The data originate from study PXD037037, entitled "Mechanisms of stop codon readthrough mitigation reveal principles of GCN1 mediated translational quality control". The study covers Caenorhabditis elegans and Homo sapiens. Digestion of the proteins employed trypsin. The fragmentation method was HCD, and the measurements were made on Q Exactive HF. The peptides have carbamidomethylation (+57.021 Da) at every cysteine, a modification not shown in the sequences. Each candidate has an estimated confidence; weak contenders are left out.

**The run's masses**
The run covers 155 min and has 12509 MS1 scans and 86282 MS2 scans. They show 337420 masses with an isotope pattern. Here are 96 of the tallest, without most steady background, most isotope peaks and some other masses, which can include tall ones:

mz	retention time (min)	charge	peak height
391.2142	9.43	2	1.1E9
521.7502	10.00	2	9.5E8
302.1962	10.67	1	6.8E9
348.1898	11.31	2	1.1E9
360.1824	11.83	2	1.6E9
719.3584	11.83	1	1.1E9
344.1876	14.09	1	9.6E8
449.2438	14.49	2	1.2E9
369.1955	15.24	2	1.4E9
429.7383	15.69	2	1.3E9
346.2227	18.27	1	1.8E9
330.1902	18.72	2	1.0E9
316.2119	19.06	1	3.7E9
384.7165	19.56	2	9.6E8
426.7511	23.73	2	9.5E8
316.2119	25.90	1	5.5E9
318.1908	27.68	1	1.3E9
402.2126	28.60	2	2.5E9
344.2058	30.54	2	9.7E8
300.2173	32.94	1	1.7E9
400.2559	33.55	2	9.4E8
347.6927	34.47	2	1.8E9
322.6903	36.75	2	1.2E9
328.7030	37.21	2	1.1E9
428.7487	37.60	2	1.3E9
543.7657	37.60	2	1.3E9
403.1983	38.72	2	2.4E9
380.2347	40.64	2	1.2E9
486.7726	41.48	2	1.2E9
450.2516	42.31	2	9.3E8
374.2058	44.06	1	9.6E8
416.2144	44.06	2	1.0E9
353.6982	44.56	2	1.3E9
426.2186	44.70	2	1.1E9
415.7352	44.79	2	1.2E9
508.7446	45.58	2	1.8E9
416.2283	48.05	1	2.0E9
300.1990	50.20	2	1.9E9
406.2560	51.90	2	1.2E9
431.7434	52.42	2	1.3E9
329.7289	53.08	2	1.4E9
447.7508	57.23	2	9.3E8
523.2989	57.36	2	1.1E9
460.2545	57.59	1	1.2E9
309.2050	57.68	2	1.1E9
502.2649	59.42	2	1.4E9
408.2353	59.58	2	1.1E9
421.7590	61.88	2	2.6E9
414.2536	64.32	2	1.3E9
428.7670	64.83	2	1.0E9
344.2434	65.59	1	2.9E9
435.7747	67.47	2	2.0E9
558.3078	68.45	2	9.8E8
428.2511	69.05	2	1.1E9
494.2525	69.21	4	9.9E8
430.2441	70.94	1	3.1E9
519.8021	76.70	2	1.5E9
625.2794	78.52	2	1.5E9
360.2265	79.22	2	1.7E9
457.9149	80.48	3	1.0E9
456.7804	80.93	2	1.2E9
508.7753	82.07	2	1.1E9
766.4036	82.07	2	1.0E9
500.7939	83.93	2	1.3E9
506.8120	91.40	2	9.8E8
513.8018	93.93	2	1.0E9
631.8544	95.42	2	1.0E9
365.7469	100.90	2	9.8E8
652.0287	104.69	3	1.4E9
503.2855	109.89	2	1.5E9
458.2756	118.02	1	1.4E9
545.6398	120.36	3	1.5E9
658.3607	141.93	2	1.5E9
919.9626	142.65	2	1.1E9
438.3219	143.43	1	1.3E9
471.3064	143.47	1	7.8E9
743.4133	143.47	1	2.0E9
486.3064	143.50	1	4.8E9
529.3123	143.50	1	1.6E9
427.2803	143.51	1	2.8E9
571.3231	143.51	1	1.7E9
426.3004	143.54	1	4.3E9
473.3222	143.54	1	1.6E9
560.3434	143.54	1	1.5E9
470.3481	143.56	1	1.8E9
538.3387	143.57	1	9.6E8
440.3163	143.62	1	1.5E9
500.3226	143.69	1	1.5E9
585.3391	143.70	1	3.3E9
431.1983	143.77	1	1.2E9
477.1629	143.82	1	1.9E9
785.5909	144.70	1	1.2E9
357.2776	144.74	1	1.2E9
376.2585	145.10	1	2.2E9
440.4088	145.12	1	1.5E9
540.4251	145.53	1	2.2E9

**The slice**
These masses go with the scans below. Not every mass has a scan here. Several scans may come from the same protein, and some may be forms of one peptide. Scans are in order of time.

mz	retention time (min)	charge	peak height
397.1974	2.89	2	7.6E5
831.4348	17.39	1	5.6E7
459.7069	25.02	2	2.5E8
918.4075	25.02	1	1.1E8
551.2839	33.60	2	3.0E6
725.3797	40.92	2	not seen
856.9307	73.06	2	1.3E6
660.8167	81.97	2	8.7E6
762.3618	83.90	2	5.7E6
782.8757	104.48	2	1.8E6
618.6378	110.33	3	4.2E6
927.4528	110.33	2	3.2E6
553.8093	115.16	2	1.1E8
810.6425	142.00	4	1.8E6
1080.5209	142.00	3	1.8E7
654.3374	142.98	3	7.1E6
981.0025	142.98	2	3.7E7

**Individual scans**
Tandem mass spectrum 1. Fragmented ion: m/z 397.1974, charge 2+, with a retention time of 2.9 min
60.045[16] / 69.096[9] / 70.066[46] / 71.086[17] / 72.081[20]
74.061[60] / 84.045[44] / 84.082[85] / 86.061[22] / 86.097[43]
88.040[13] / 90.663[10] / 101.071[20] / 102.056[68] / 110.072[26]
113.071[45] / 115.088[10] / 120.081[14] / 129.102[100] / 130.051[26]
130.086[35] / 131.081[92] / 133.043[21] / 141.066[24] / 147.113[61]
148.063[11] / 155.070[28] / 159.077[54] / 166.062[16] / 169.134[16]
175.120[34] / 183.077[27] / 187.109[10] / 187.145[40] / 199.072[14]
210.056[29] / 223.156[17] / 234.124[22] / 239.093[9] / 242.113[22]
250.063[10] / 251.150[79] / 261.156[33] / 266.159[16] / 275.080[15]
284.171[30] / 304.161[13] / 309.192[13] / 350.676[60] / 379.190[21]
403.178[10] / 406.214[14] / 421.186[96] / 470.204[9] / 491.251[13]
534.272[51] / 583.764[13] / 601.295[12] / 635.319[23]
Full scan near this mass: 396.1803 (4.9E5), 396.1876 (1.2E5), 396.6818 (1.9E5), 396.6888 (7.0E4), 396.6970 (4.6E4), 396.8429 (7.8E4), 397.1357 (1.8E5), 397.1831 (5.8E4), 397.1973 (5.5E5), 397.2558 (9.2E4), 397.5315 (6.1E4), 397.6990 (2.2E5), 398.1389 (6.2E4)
Proposed peptides:
* GTTICNK | 90%
Protein: Transthyretin-like protein 15 (ttr-15, Q22288)
Peaks accounted for: 74.061 = imm T, 84.082 = imm K-NH3, 86.097 = imm L/I, 129.102 = y1-H2O+, 130.086 = y1-NH3+, 131.081 = a2+, 133.043 = imm C(cam), 141.066 = b2-H2O+, 147.113 = y1+, 159.077 = b2+, 242.113 = b3-H2O+, 261.156 = y2+, 403.178 = y3-H2O+, 421.186 = y3+, 534.272 = y4+, 635.319 = y5+

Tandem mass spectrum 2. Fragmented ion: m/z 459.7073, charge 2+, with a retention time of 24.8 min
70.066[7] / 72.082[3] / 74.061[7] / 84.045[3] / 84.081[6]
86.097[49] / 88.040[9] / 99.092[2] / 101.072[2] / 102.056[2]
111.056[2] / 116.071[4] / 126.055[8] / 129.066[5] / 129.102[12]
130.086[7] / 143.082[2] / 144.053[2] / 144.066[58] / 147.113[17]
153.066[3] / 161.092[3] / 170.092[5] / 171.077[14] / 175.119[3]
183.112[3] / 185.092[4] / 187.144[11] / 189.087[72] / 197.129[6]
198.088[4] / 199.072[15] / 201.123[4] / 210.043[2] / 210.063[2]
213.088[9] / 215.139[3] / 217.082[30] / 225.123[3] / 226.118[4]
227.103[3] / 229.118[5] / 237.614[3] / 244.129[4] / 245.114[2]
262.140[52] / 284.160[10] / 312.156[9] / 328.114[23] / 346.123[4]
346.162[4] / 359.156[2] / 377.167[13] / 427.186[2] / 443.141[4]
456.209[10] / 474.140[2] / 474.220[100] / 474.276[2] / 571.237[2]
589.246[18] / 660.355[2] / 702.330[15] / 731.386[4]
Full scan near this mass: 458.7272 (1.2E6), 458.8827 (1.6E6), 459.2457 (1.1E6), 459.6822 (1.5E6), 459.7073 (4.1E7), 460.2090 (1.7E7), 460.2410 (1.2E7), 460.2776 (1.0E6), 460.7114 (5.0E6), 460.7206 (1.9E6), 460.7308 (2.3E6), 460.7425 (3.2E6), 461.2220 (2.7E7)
Proposed peptides:
* DTLDPDDK | 99%
Protein: Transthyretin-like protein 15 (ttr-15, Q22288)
Peaks accounted for: 70.066 = imm P, 74.061 = imm T, 84.081 = imm K-NH3, 86.097 = imm L/I, 88.040 = a1+, 129.102 = y1-H2O+, 130.086 = y1-NH3+, 147.113 = y1+, 185.092 = internal DP-CO, 187.144 = internal TL-CO, 189.087 = a2+, 197.129 = internal TL-H2O, 199.072 = b2-H2O+, 201.123 = internal LD-CO, 213.088 = internal DP, 215.139 = internal TL, 217.082 = b2+, 229.118 = internal LD, 237.614 = y4++, 244.129 = y2-H2O+, 245.114 = y2-NH3+, 262.140 = y2+, 312.156 = b3-H2O+, 328.114 = internal DPD, 359.156 = y3-H2O+, 377.167 = y3+, 427.186 = b4-H2O+, 443.141 = internal DPDD, 456.209 = y4-H2O+, 474.220 = y4+, 571.237 = y5-H2O+, 589.246 = y5+, 702.330 = y6+

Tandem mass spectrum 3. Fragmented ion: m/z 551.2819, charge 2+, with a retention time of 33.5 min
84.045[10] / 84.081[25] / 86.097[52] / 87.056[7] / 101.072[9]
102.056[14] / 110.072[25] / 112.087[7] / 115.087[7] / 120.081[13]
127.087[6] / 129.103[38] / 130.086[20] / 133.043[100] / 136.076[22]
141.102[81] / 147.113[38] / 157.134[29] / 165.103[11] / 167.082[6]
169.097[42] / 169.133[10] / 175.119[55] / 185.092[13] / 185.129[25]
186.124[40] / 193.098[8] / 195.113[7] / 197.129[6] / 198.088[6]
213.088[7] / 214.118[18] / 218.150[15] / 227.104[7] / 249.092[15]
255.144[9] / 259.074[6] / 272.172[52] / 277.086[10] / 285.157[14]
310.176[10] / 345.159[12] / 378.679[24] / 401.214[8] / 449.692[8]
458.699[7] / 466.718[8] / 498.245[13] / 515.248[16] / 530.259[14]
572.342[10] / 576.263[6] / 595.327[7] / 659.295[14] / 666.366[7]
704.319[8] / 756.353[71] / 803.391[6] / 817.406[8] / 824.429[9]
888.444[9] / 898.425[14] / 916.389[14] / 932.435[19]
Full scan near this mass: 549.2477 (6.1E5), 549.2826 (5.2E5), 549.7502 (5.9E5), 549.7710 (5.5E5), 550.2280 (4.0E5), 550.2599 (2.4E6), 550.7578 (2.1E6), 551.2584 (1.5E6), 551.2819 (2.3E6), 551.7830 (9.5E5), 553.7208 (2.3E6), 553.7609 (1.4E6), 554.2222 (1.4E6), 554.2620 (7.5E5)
Proposed peptides:
* NVALQAGDDAK | 99%
Protein: Putative nudix hydrolase 6 (ndx-6, Q09297)
Peaks accounted for: 84.045 = imm Q-NH3, 84.081 = imm K-NH3, 86.097 = imm L/I, 87.056 = a1+, 101.072 = imm Q, 129.103 = y1-H2O+, 130.086 = y1-NH3+, 147.113 = y1+, 186.124 = a2+, 214.118 = b2+, 218.150 = y2+, 285.157 = b3+, 576.263 = y6+, 704.319 = y7+, 817.406 = y8+, 888.444 = y9+

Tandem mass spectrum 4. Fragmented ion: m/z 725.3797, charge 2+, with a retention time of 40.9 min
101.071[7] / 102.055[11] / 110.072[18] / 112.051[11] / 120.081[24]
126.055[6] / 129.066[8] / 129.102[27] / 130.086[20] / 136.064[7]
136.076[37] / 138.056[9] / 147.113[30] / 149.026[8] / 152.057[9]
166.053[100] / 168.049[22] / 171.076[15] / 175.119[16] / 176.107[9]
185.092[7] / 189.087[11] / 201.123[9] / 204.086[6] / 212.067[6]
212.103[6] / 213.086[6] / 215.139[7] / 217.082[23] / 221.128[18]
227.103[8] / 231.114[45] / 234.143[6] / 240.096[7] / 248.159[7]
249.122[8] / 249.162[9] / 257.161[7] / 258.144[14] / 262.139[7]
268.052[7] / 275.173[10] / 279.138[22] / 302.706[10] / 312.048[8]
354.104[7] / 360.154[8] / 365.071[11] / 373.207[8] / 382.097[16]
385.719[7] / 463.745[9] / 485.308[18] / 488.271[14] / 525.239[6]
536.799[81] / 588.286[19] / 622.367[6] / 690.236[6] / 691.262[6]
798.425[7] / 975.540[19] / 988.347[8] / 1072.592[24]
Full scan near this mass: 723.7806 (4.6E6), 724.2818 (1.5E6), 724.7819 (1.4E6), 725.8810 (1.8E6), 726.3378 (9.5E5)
Proposed peptides:
* FTEPPQQHPLQK | 99%
Protein: Large ribosomal subunit protein mL37 (mrpl-37, O18199)
Peaks accounted for: 101.071 = imm Q, 102.055 = imm E, 110.072 = imm H, 120.081 = imm F, 129.102 = y1-H2O+, 130.086 = y1-NH3+, 147.113 = y1+, 221.128 = a2+, 231.114 = b2-H2O+, 249.122 = b2+, 257.161 = y2-H2O+, 258.144 = y2-NH3+, 275.173 = y2+, 360.154 = b3-H2O+, 485.308 = y4+, 488.271 = y8++, 536.799 = y9++, 588.286 = b10++, 622.367 = y5+, 975.540 = y8+, 1072.592 = y9+

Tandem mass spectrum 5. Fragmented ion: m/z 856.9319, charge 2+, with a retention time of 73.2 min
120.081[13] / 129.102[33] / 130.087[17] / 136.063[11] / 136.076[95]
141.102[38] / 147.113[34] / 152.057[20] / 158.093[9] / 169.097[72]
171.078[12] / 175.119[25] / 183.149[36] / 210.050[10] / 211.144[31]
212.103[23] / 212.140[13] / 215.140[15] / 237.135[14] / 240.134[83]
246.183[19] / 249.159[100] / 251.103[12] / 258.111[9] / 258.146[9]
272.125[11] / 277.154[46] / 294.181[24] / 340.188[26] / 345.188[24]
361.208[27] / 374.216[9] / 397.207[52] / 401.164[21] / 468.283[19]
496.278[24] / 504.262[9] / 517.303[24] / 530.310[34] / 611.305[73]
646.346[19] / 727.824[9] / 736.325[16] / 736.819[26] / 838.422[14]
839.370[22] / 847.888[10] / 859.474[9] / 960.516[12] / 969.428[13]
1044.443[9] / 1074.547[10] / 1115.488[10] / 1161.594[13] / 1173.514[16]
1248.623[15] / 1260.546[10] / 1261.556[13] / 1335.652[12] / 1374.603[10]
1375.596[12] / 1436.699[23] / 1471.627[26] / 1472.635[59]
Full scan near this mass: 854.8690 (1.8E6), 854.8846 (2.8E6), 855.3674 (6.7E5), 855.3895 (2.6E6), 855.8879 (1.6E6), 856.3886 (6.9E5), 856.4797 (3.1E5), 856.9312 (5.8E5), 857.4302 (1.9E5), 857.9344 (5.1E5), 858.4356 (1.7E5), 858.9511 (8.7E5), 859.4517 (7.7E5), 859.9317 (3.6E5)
Proposed peptides:
* YLTSSSNTETVHVFK | 99%
Protein: Autophagy-related protein 18 (atg-18, O16466)
Peaks accounted for: 120.081 = imm F, 129.102 = y1-H2O+, 130.087 = y1-NH3+, 136.076 = imm Y, 147.113 = y1+, 249.159 = a2+, 277.154 = b2+, 294.181 = y2+, 530.310 = y4+, 736.325 = b7-NH3+, 859.474 = y7+, 960.516 = y8+, 1074.547 = y9+, 1161.594 = y10+, 1248.623 = y11+, 1335.652 = y12+, 1436.699 = y13+

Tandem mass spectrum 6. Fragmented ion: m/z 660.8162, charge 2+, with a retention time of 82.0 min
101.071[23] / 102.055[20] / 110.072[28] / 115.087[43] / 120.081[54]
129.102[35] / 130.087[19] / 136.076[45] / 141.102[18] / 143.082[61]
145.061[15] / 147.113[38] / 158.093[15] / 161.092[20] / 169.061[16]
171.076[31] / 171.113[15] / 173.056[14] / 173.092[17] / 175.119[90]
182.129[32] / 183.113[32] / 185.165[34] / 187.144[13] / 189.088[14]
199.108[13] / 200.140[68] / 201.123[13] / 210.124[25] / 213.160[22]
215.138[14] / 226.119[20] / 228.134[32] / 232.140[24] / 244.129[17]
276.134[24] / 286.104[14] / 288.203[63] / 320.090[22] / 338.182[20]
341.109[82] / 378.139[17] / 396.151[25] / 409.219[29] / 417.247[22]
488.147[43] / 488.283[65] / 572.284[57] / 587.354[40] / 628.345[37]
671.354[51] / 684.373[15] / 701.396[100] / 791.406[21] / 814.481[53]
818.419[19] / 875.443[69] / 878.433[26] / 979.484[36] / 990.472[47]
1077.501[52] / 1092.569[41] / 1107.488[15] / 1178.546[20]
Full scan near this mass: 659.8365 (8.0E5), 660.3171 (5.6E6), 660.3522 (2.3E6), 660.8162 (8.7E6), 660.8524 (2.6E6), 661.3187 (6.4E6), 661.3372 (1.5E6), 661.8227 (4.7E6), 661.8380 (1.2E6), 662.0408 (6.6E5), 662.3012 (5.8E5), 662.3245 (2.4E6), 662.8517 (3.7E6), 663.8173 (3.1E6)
Proposed peptides:
* AATSDGFVYAYR | 99%
Protein: Autophagy-related protein 18 (atg-18, O16466)
Peaks accounted for: 115.087 = a2+, 120.081 = imm F, 136.076 = imm Y, 143.082 = b2+, 158.093 = y1-NH3+, 175.119 = y1+, 226.119 = b3-H2O+, 244.129 = b3+, 338.182 = y2+, 409.219 = y3+, 572.284 = y4+, 671.354 = y5+, 818.419 = y6+, 875.443 = y7+, 990.472 = y8+, 1077.501 = y9+, 1178.546 = y10+

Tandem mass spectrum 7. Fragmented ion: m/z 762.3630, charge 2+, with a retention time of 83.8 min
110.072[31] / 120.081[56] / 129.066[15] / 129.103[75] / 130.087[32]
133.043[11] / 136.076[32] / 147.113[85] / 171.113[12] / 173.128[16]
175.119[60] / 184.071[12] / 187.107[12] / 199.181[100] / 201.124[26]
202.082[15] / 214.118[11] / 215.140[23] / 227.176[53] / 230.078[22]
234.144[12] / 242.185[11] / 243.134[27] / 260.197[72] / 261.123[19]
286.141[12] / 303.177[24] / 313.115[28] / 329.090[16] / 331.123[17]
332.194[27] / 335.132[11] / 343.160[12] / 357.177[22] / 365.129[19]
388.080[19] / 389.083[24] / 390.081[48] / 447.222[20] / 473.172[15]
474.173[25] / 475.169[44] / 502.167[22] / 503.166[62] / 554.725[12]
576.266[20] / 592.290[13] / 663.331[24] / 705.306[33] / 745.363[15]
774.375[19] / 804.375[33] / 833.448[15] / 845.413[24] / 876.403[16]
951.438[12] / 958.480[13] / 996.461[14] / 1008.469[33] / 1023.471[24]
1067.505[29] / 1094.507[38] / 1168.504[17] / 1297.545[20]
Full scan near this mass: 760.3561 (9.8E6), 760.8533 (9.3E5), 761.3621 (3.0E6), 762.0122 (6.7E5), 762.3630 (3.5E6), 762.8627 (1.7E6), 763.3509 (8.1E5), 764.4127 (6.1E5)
Proposed peptides:
* LLECGFVEEDGQK | 90%
Protein: PDZ and LIM domain protein Zasp (alp-1, G5EFL5)
Peaks accounted for: 120.081 = imm F, 129.103 = y1-H2O+, 130.087 = y1-NH3+, 133.043 = imm C(cam), 147.113 = y1+, 199.181 = a2+, 227.176 = b2+, 332.194 = y3+, 365.129 = internal CGF, 447.222 = y4+, 576.266 = y5+, 705.306 = y6+, 804.375 = y7+, 951.438 = y8+, 1008.469 = y9+, 1168.504 = y10+, 1297.545 = y11+

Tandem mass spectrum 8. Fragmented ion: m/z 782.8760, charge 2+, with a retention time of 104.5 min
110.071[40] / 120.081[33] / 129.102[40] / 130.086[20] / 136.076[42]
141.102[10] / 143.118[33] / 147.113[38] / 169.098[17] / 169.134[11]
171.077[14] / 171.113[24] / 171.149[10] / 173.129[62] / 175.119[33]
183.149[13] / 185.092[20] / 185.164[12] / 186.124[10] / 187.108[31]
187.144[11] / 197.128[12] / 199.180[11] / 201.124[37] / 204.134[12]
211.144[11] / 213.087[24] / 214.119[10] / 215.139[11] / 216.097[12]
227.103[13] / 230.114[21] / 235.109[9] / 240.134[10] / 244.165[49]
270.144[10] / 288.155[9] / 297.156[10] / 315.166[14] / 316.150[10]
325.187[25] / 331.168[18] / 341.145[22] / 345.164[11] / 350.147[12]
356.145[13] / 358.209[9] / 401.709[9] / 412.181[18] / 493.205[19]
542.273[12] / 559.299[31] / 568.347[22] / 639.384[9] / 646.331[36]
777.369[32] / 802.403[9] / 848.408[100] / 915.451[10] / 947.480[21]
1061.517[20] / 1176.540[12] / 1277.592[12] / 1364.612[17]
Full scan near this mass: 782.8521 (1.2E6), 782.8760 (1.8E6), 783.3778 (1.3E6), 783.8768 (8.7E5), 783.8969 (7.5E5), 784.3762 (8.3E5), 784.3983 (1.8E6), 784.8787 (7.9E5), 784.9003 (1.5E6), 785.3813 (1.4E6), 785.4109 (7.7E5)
Proposed peptides:
* SLSTDNVAMSPWTR | 99%
Protein: ethanolamine-phosphate cytidylyltransferase (pcyt-2.1, Q9BKU2)
Peaks accounted for: 173.129 = a2+, 175.119 = y1+, 201.124 = b2+, 270.144 = b3-H2O+, 288.155 = b3+, 542.273 = y4-NH3+, 559.299 = y4+, 646.331 = y5+, 777.369 = y6+, 848.408 = y7+, 947.480 = y8+, 1061.517 = y9+, 1176.540 = y10+, 1277.592 = y11+, 1364.612 = y12+

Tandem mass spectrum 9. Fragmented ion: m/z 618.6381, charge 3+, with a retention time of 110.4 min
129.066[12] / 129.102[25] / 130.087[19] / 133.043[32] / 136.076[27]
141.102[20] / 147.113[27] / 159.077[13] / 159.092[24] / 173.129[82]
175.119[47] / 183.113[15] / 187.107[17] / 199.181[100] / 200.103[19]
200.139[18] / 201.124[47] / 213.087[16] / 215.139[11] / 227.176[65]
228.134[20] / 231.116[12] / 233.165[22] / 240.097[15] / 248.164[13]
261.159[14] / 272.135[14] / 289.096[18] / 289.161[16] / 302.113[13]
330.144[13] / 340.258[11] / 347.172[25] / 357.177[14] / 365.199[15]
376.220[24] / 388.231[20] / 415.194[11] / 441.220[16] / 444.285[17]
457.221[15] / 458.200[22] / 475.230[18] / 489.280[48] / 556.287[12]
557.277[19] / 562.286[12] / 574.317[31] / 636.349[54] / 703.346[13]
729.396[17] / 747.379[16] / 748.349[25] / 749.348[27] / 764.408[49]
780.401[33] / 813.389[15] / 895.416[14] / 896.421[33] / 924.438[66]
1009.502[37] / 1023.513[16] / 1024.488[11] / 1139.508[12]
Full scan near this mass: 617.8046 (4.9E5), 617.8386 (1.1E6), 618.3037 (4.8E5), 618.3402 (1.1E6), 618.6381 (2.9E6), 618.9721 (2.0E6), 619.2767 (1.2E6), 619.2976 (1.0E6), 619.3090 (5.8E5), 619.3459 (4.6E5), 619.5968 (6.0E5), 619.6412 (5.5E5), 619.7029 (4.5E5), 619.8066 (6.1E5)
Proposed peptides:
* QFAQVEQVCQFTVNR | 99%
Protein: LYSozyme (lys-8, Q09975)
Peaks accounted for: 133.043 = imm C(cam), 175.119 = y1+, 272.135 = y2-NH3+, 289.161 = y2+, 330.144 = b3-NH3+, 347.172 = b3+, 357.177 = internal QVE, 388.231 = y3+, 457.221 = b4-H2O+, 458.200 = b4-NH3+, 475.230 = b4+, 489.280 = y4+, 556.287 = b5-H2O+, 557.277 = b5-NH3+, 636.349 = y5+, 703.346 = b6+, 747.379 = y6-NH3+, 764.408 = y6+, 813.389 = b7-H2O+, 924.438 = y7+, 1023.513 = y8+
Another precursor seems to contribute: LILFADADGATK [z=2] - 147.113 = y1+, 227.176 = b2+, 340.258 = b3+, 376.220 = y4+, 562.286 = y6+, 748.349 = y8+, 895.416 = y9+

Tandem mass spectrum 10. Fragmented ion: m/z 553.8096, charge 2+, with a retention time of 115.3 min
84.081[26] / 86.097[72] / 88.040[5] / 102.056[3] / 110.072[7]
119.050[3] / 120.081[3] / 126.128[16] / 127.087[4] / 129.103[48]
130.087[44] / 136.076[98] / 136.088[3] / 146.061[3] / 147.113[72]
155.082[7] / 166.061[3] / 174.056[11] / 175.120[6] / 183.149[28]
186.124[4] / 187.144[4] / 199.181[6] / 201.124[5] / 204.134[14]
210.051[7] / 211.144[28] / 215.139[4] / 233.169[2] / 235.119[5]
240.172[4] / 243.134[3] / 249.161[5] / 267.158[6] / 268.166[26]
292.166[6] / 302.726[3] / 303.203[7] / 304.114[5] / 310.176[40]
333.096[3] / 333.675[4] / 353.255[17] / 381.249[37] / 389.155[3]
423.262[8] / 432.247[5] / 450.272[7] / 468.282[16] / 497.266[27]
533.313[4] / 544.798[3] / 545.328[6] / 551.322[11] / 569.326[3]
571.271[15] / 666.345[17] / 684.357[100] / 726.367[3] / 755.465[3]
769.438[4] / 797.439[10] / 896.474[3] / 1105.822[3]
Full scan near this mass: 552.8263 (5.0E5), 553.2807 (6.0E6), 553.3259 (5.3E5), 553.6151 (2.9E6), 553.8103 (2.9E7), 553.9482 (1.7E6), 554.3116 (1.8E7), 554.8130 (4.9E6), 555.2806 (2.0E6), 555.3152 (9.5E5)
Proposed peptides: unidentified

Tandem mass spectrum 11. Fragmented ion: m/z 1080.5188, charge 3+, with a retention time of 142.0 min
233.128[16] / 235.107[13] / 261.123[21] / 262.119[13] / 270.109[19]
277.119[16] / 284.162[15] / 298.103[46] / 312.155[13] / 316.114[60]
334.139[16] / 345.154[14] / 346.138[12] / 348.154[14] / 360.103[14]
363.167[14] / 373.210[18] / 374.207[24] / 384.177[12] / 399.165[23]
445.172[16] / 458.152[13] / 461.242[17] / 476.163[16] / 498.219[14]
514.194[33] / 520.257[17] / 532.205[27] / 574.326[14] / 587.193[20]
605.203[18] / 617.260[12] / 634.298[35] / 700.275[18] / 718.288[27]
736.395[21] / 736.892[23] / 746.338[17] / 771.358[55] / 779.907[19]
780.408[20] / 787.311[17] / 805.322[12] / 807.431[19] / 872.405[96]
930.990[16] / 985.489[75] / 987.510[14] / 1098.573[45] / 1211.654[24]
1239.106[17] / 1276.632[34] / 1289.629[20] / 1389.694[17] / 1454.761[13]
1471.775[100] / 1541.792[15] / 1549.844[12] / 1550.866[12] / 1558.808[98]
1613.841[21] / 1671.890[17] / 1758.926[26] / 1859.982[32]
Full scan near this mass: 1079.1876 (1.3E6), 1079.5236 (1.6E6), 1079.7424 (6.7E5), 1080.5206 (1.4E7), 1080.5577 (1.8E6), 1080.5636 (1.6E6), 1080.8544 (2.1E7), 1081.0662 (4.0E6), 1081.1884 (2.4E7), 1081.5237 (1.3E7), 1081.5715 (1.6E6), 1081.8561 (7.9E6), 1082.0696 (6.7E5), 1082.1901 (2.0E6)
Proposed peptides:
* EGEFSLTGSDDEITSISPYLIITHNCNVK | 90%
Protein: Transthyretin-like protein 15 (ttr-15, Q22288)
Peaks accounted for: 233.128 = internal PY-CO, 235.107 = internal FS, 261.123 = internal PY, 277.119 = internal EF, 298.103 = b3-H2O+, 316.114 = b3+, 334.139 = internal GEF, 348.154 = internal SPY, 360.103 = internal DDE, 374.207 = internal PYL, 445.172 = b4-H2O+, 461.242 = internal ISPY, 520.257 = y4+, 532.205 = b5-H2O+, 634.298 = y5+, 736.395 = y12++, 736.892 = y12++ M+1, 746.338 = b7-H2O+, 771.358 = y6+, 779.907 = y13++, 780.408 = y13++ M+1, 872.405 = y7+, 985.489 = y8+, 1098.573 = y9+, 1211.654 = y10+, 1454.761 = y12-NH3+, 1471.775 = y12+, 1541.792 = y13-NH3+, 1558.808 = y13+, 1671.890 = y14+, 1758.926 = y15+, 1859.982 = y16+

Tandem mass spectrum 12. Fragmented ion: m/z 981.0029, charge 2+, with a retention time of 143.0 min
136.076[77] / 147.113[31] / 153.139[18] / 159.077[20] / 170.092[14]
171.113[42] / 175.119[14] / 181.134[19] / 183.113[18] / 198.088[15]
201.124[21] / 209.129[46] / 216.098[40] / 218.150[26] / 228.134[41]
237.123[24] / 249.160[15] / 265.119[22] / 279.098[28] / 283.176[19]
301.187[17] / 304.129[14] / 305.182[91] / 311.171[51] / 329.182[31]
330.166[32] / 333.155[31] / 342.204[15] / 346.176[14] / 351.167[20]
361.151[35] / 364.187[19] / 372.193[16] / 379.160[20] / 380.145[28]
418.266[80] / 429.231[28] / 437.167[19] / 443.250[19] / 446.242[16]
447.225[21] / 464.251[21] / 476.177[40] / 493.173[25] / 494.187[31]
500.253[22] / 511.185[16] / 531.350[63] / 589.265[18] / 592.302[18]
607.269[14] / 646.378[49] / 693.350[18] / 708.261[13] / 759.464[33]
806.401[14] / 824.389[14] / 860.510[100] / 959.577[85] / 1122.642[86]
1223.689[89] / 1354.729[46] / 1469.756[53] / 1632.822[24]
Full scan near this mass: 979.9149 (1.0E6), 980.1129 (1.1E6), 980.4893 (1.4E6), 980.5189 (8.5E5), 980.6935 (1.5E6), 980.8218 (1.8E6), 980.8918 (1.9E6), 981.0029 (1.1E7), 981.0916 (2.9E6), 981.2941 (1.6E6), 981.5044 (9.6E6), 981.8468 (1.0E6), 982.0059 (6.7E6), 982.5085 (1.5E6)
Proposed peptides:
* IGGTYDMTYVTLDILSAK | 99%
Protein: Transthyretin-like protein 15 (ttr-15, Q22288)
Peaks accounted for: 136.076 = imm Y, 147.113 = y1+, 159.077 = internal GT, 171.113 = b2+, 198.088 = internal GGT-H2O, 201.124 = y2-NH3+, 216.098 = internal GGT, 218.150 = y2+, 228.134 = b3+, 237.123 = internal TY-CO, 265.119 = internal TY, 279.098 = internal YD, 301.187 = a4+, 305.182 = y3+, 311.171 = b4-H2O+, 329.182 = b4+, 330.166 = internal TLD, 342.204 = internal LDI, 346.176 = internal TYV-H2O, 364.187 = internal TYV, 379.160 = internal GGTY, 380.145 = internal TYD, 418.266 = y4+, 429.231 = internal VTLD, 437.167 = internal GTYD, 443.250 = internal TLDI, 511.185 = internal TYDM, 531.350 = y5+, 589.265 = b6-H2O+, 607.269 = b6+, 646.378 = y6+, 759.464 = y7+, 860.510 = y8+, 959.577 = y9+, 1122.642 = y10+, 1223.689 = y11+, 1354.729 = y12+, 1469.756 = y13+, 1632.822 = y14+

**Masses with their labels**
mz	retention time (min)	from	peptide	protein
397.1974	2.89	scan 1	GTTICNK	ttr-15
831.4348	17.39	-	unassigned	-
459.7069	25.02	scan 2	DTLDPDDK	ttr-15
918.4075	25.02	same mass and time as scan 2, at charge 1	DTLDPDDK	ttr-15
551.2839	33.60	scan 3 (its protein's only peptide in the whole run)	NVALQAGDDAK	ndx-6 (rests on one peptide)
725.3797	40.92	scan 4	FTEPPQQHPLQK	mrpl-37
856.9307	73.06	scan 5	YLTSSSNTETVHVFK	atg-18
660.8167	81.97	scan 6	AATSDGFVYAYR	atg-18
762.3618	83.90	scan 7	LLECGFVEEDGQK	alp-1
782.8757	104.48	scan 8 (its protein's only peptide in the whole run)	SLSTDNVAMSPWTR	pcyt-2.1 (rests on one peptide)
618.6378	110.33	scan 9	QFAQVEQVCQFTVNR	lys-8
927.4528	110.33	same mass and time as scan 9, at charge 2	QFAQVEQVCQFTVNR	lys-8
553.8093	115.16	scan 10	unassigned	-
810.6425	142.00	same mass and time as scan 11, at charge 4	EGEFSLTGSDDEITSISPYLIITHNCNVK	ttr-15
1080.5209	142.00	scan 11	EGEFSLTGSDDEITSISPYLIITHNCNVK	ttr-15
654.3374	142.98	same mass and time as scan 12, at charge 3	IGGTYDMTYVTLDILSAK	ttr-15
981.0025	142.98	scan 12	IGGTYDMTYVTLDILSAK	ttr-15

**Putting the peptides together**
- Scans 1, 2, 11 and 12: 4 peptides of Transthyretin-like protein 15 (ttr-15, Q22288). These scans cover residues 28-34, 47-54, 63-91 and 108-125 of its 130 residues.
- Scans 5 and 6: 2 peptides of Autophagy-related protein 18 (atg-18, O16466). These scans cover residues 248-262 and 338-349 of its 412 residues.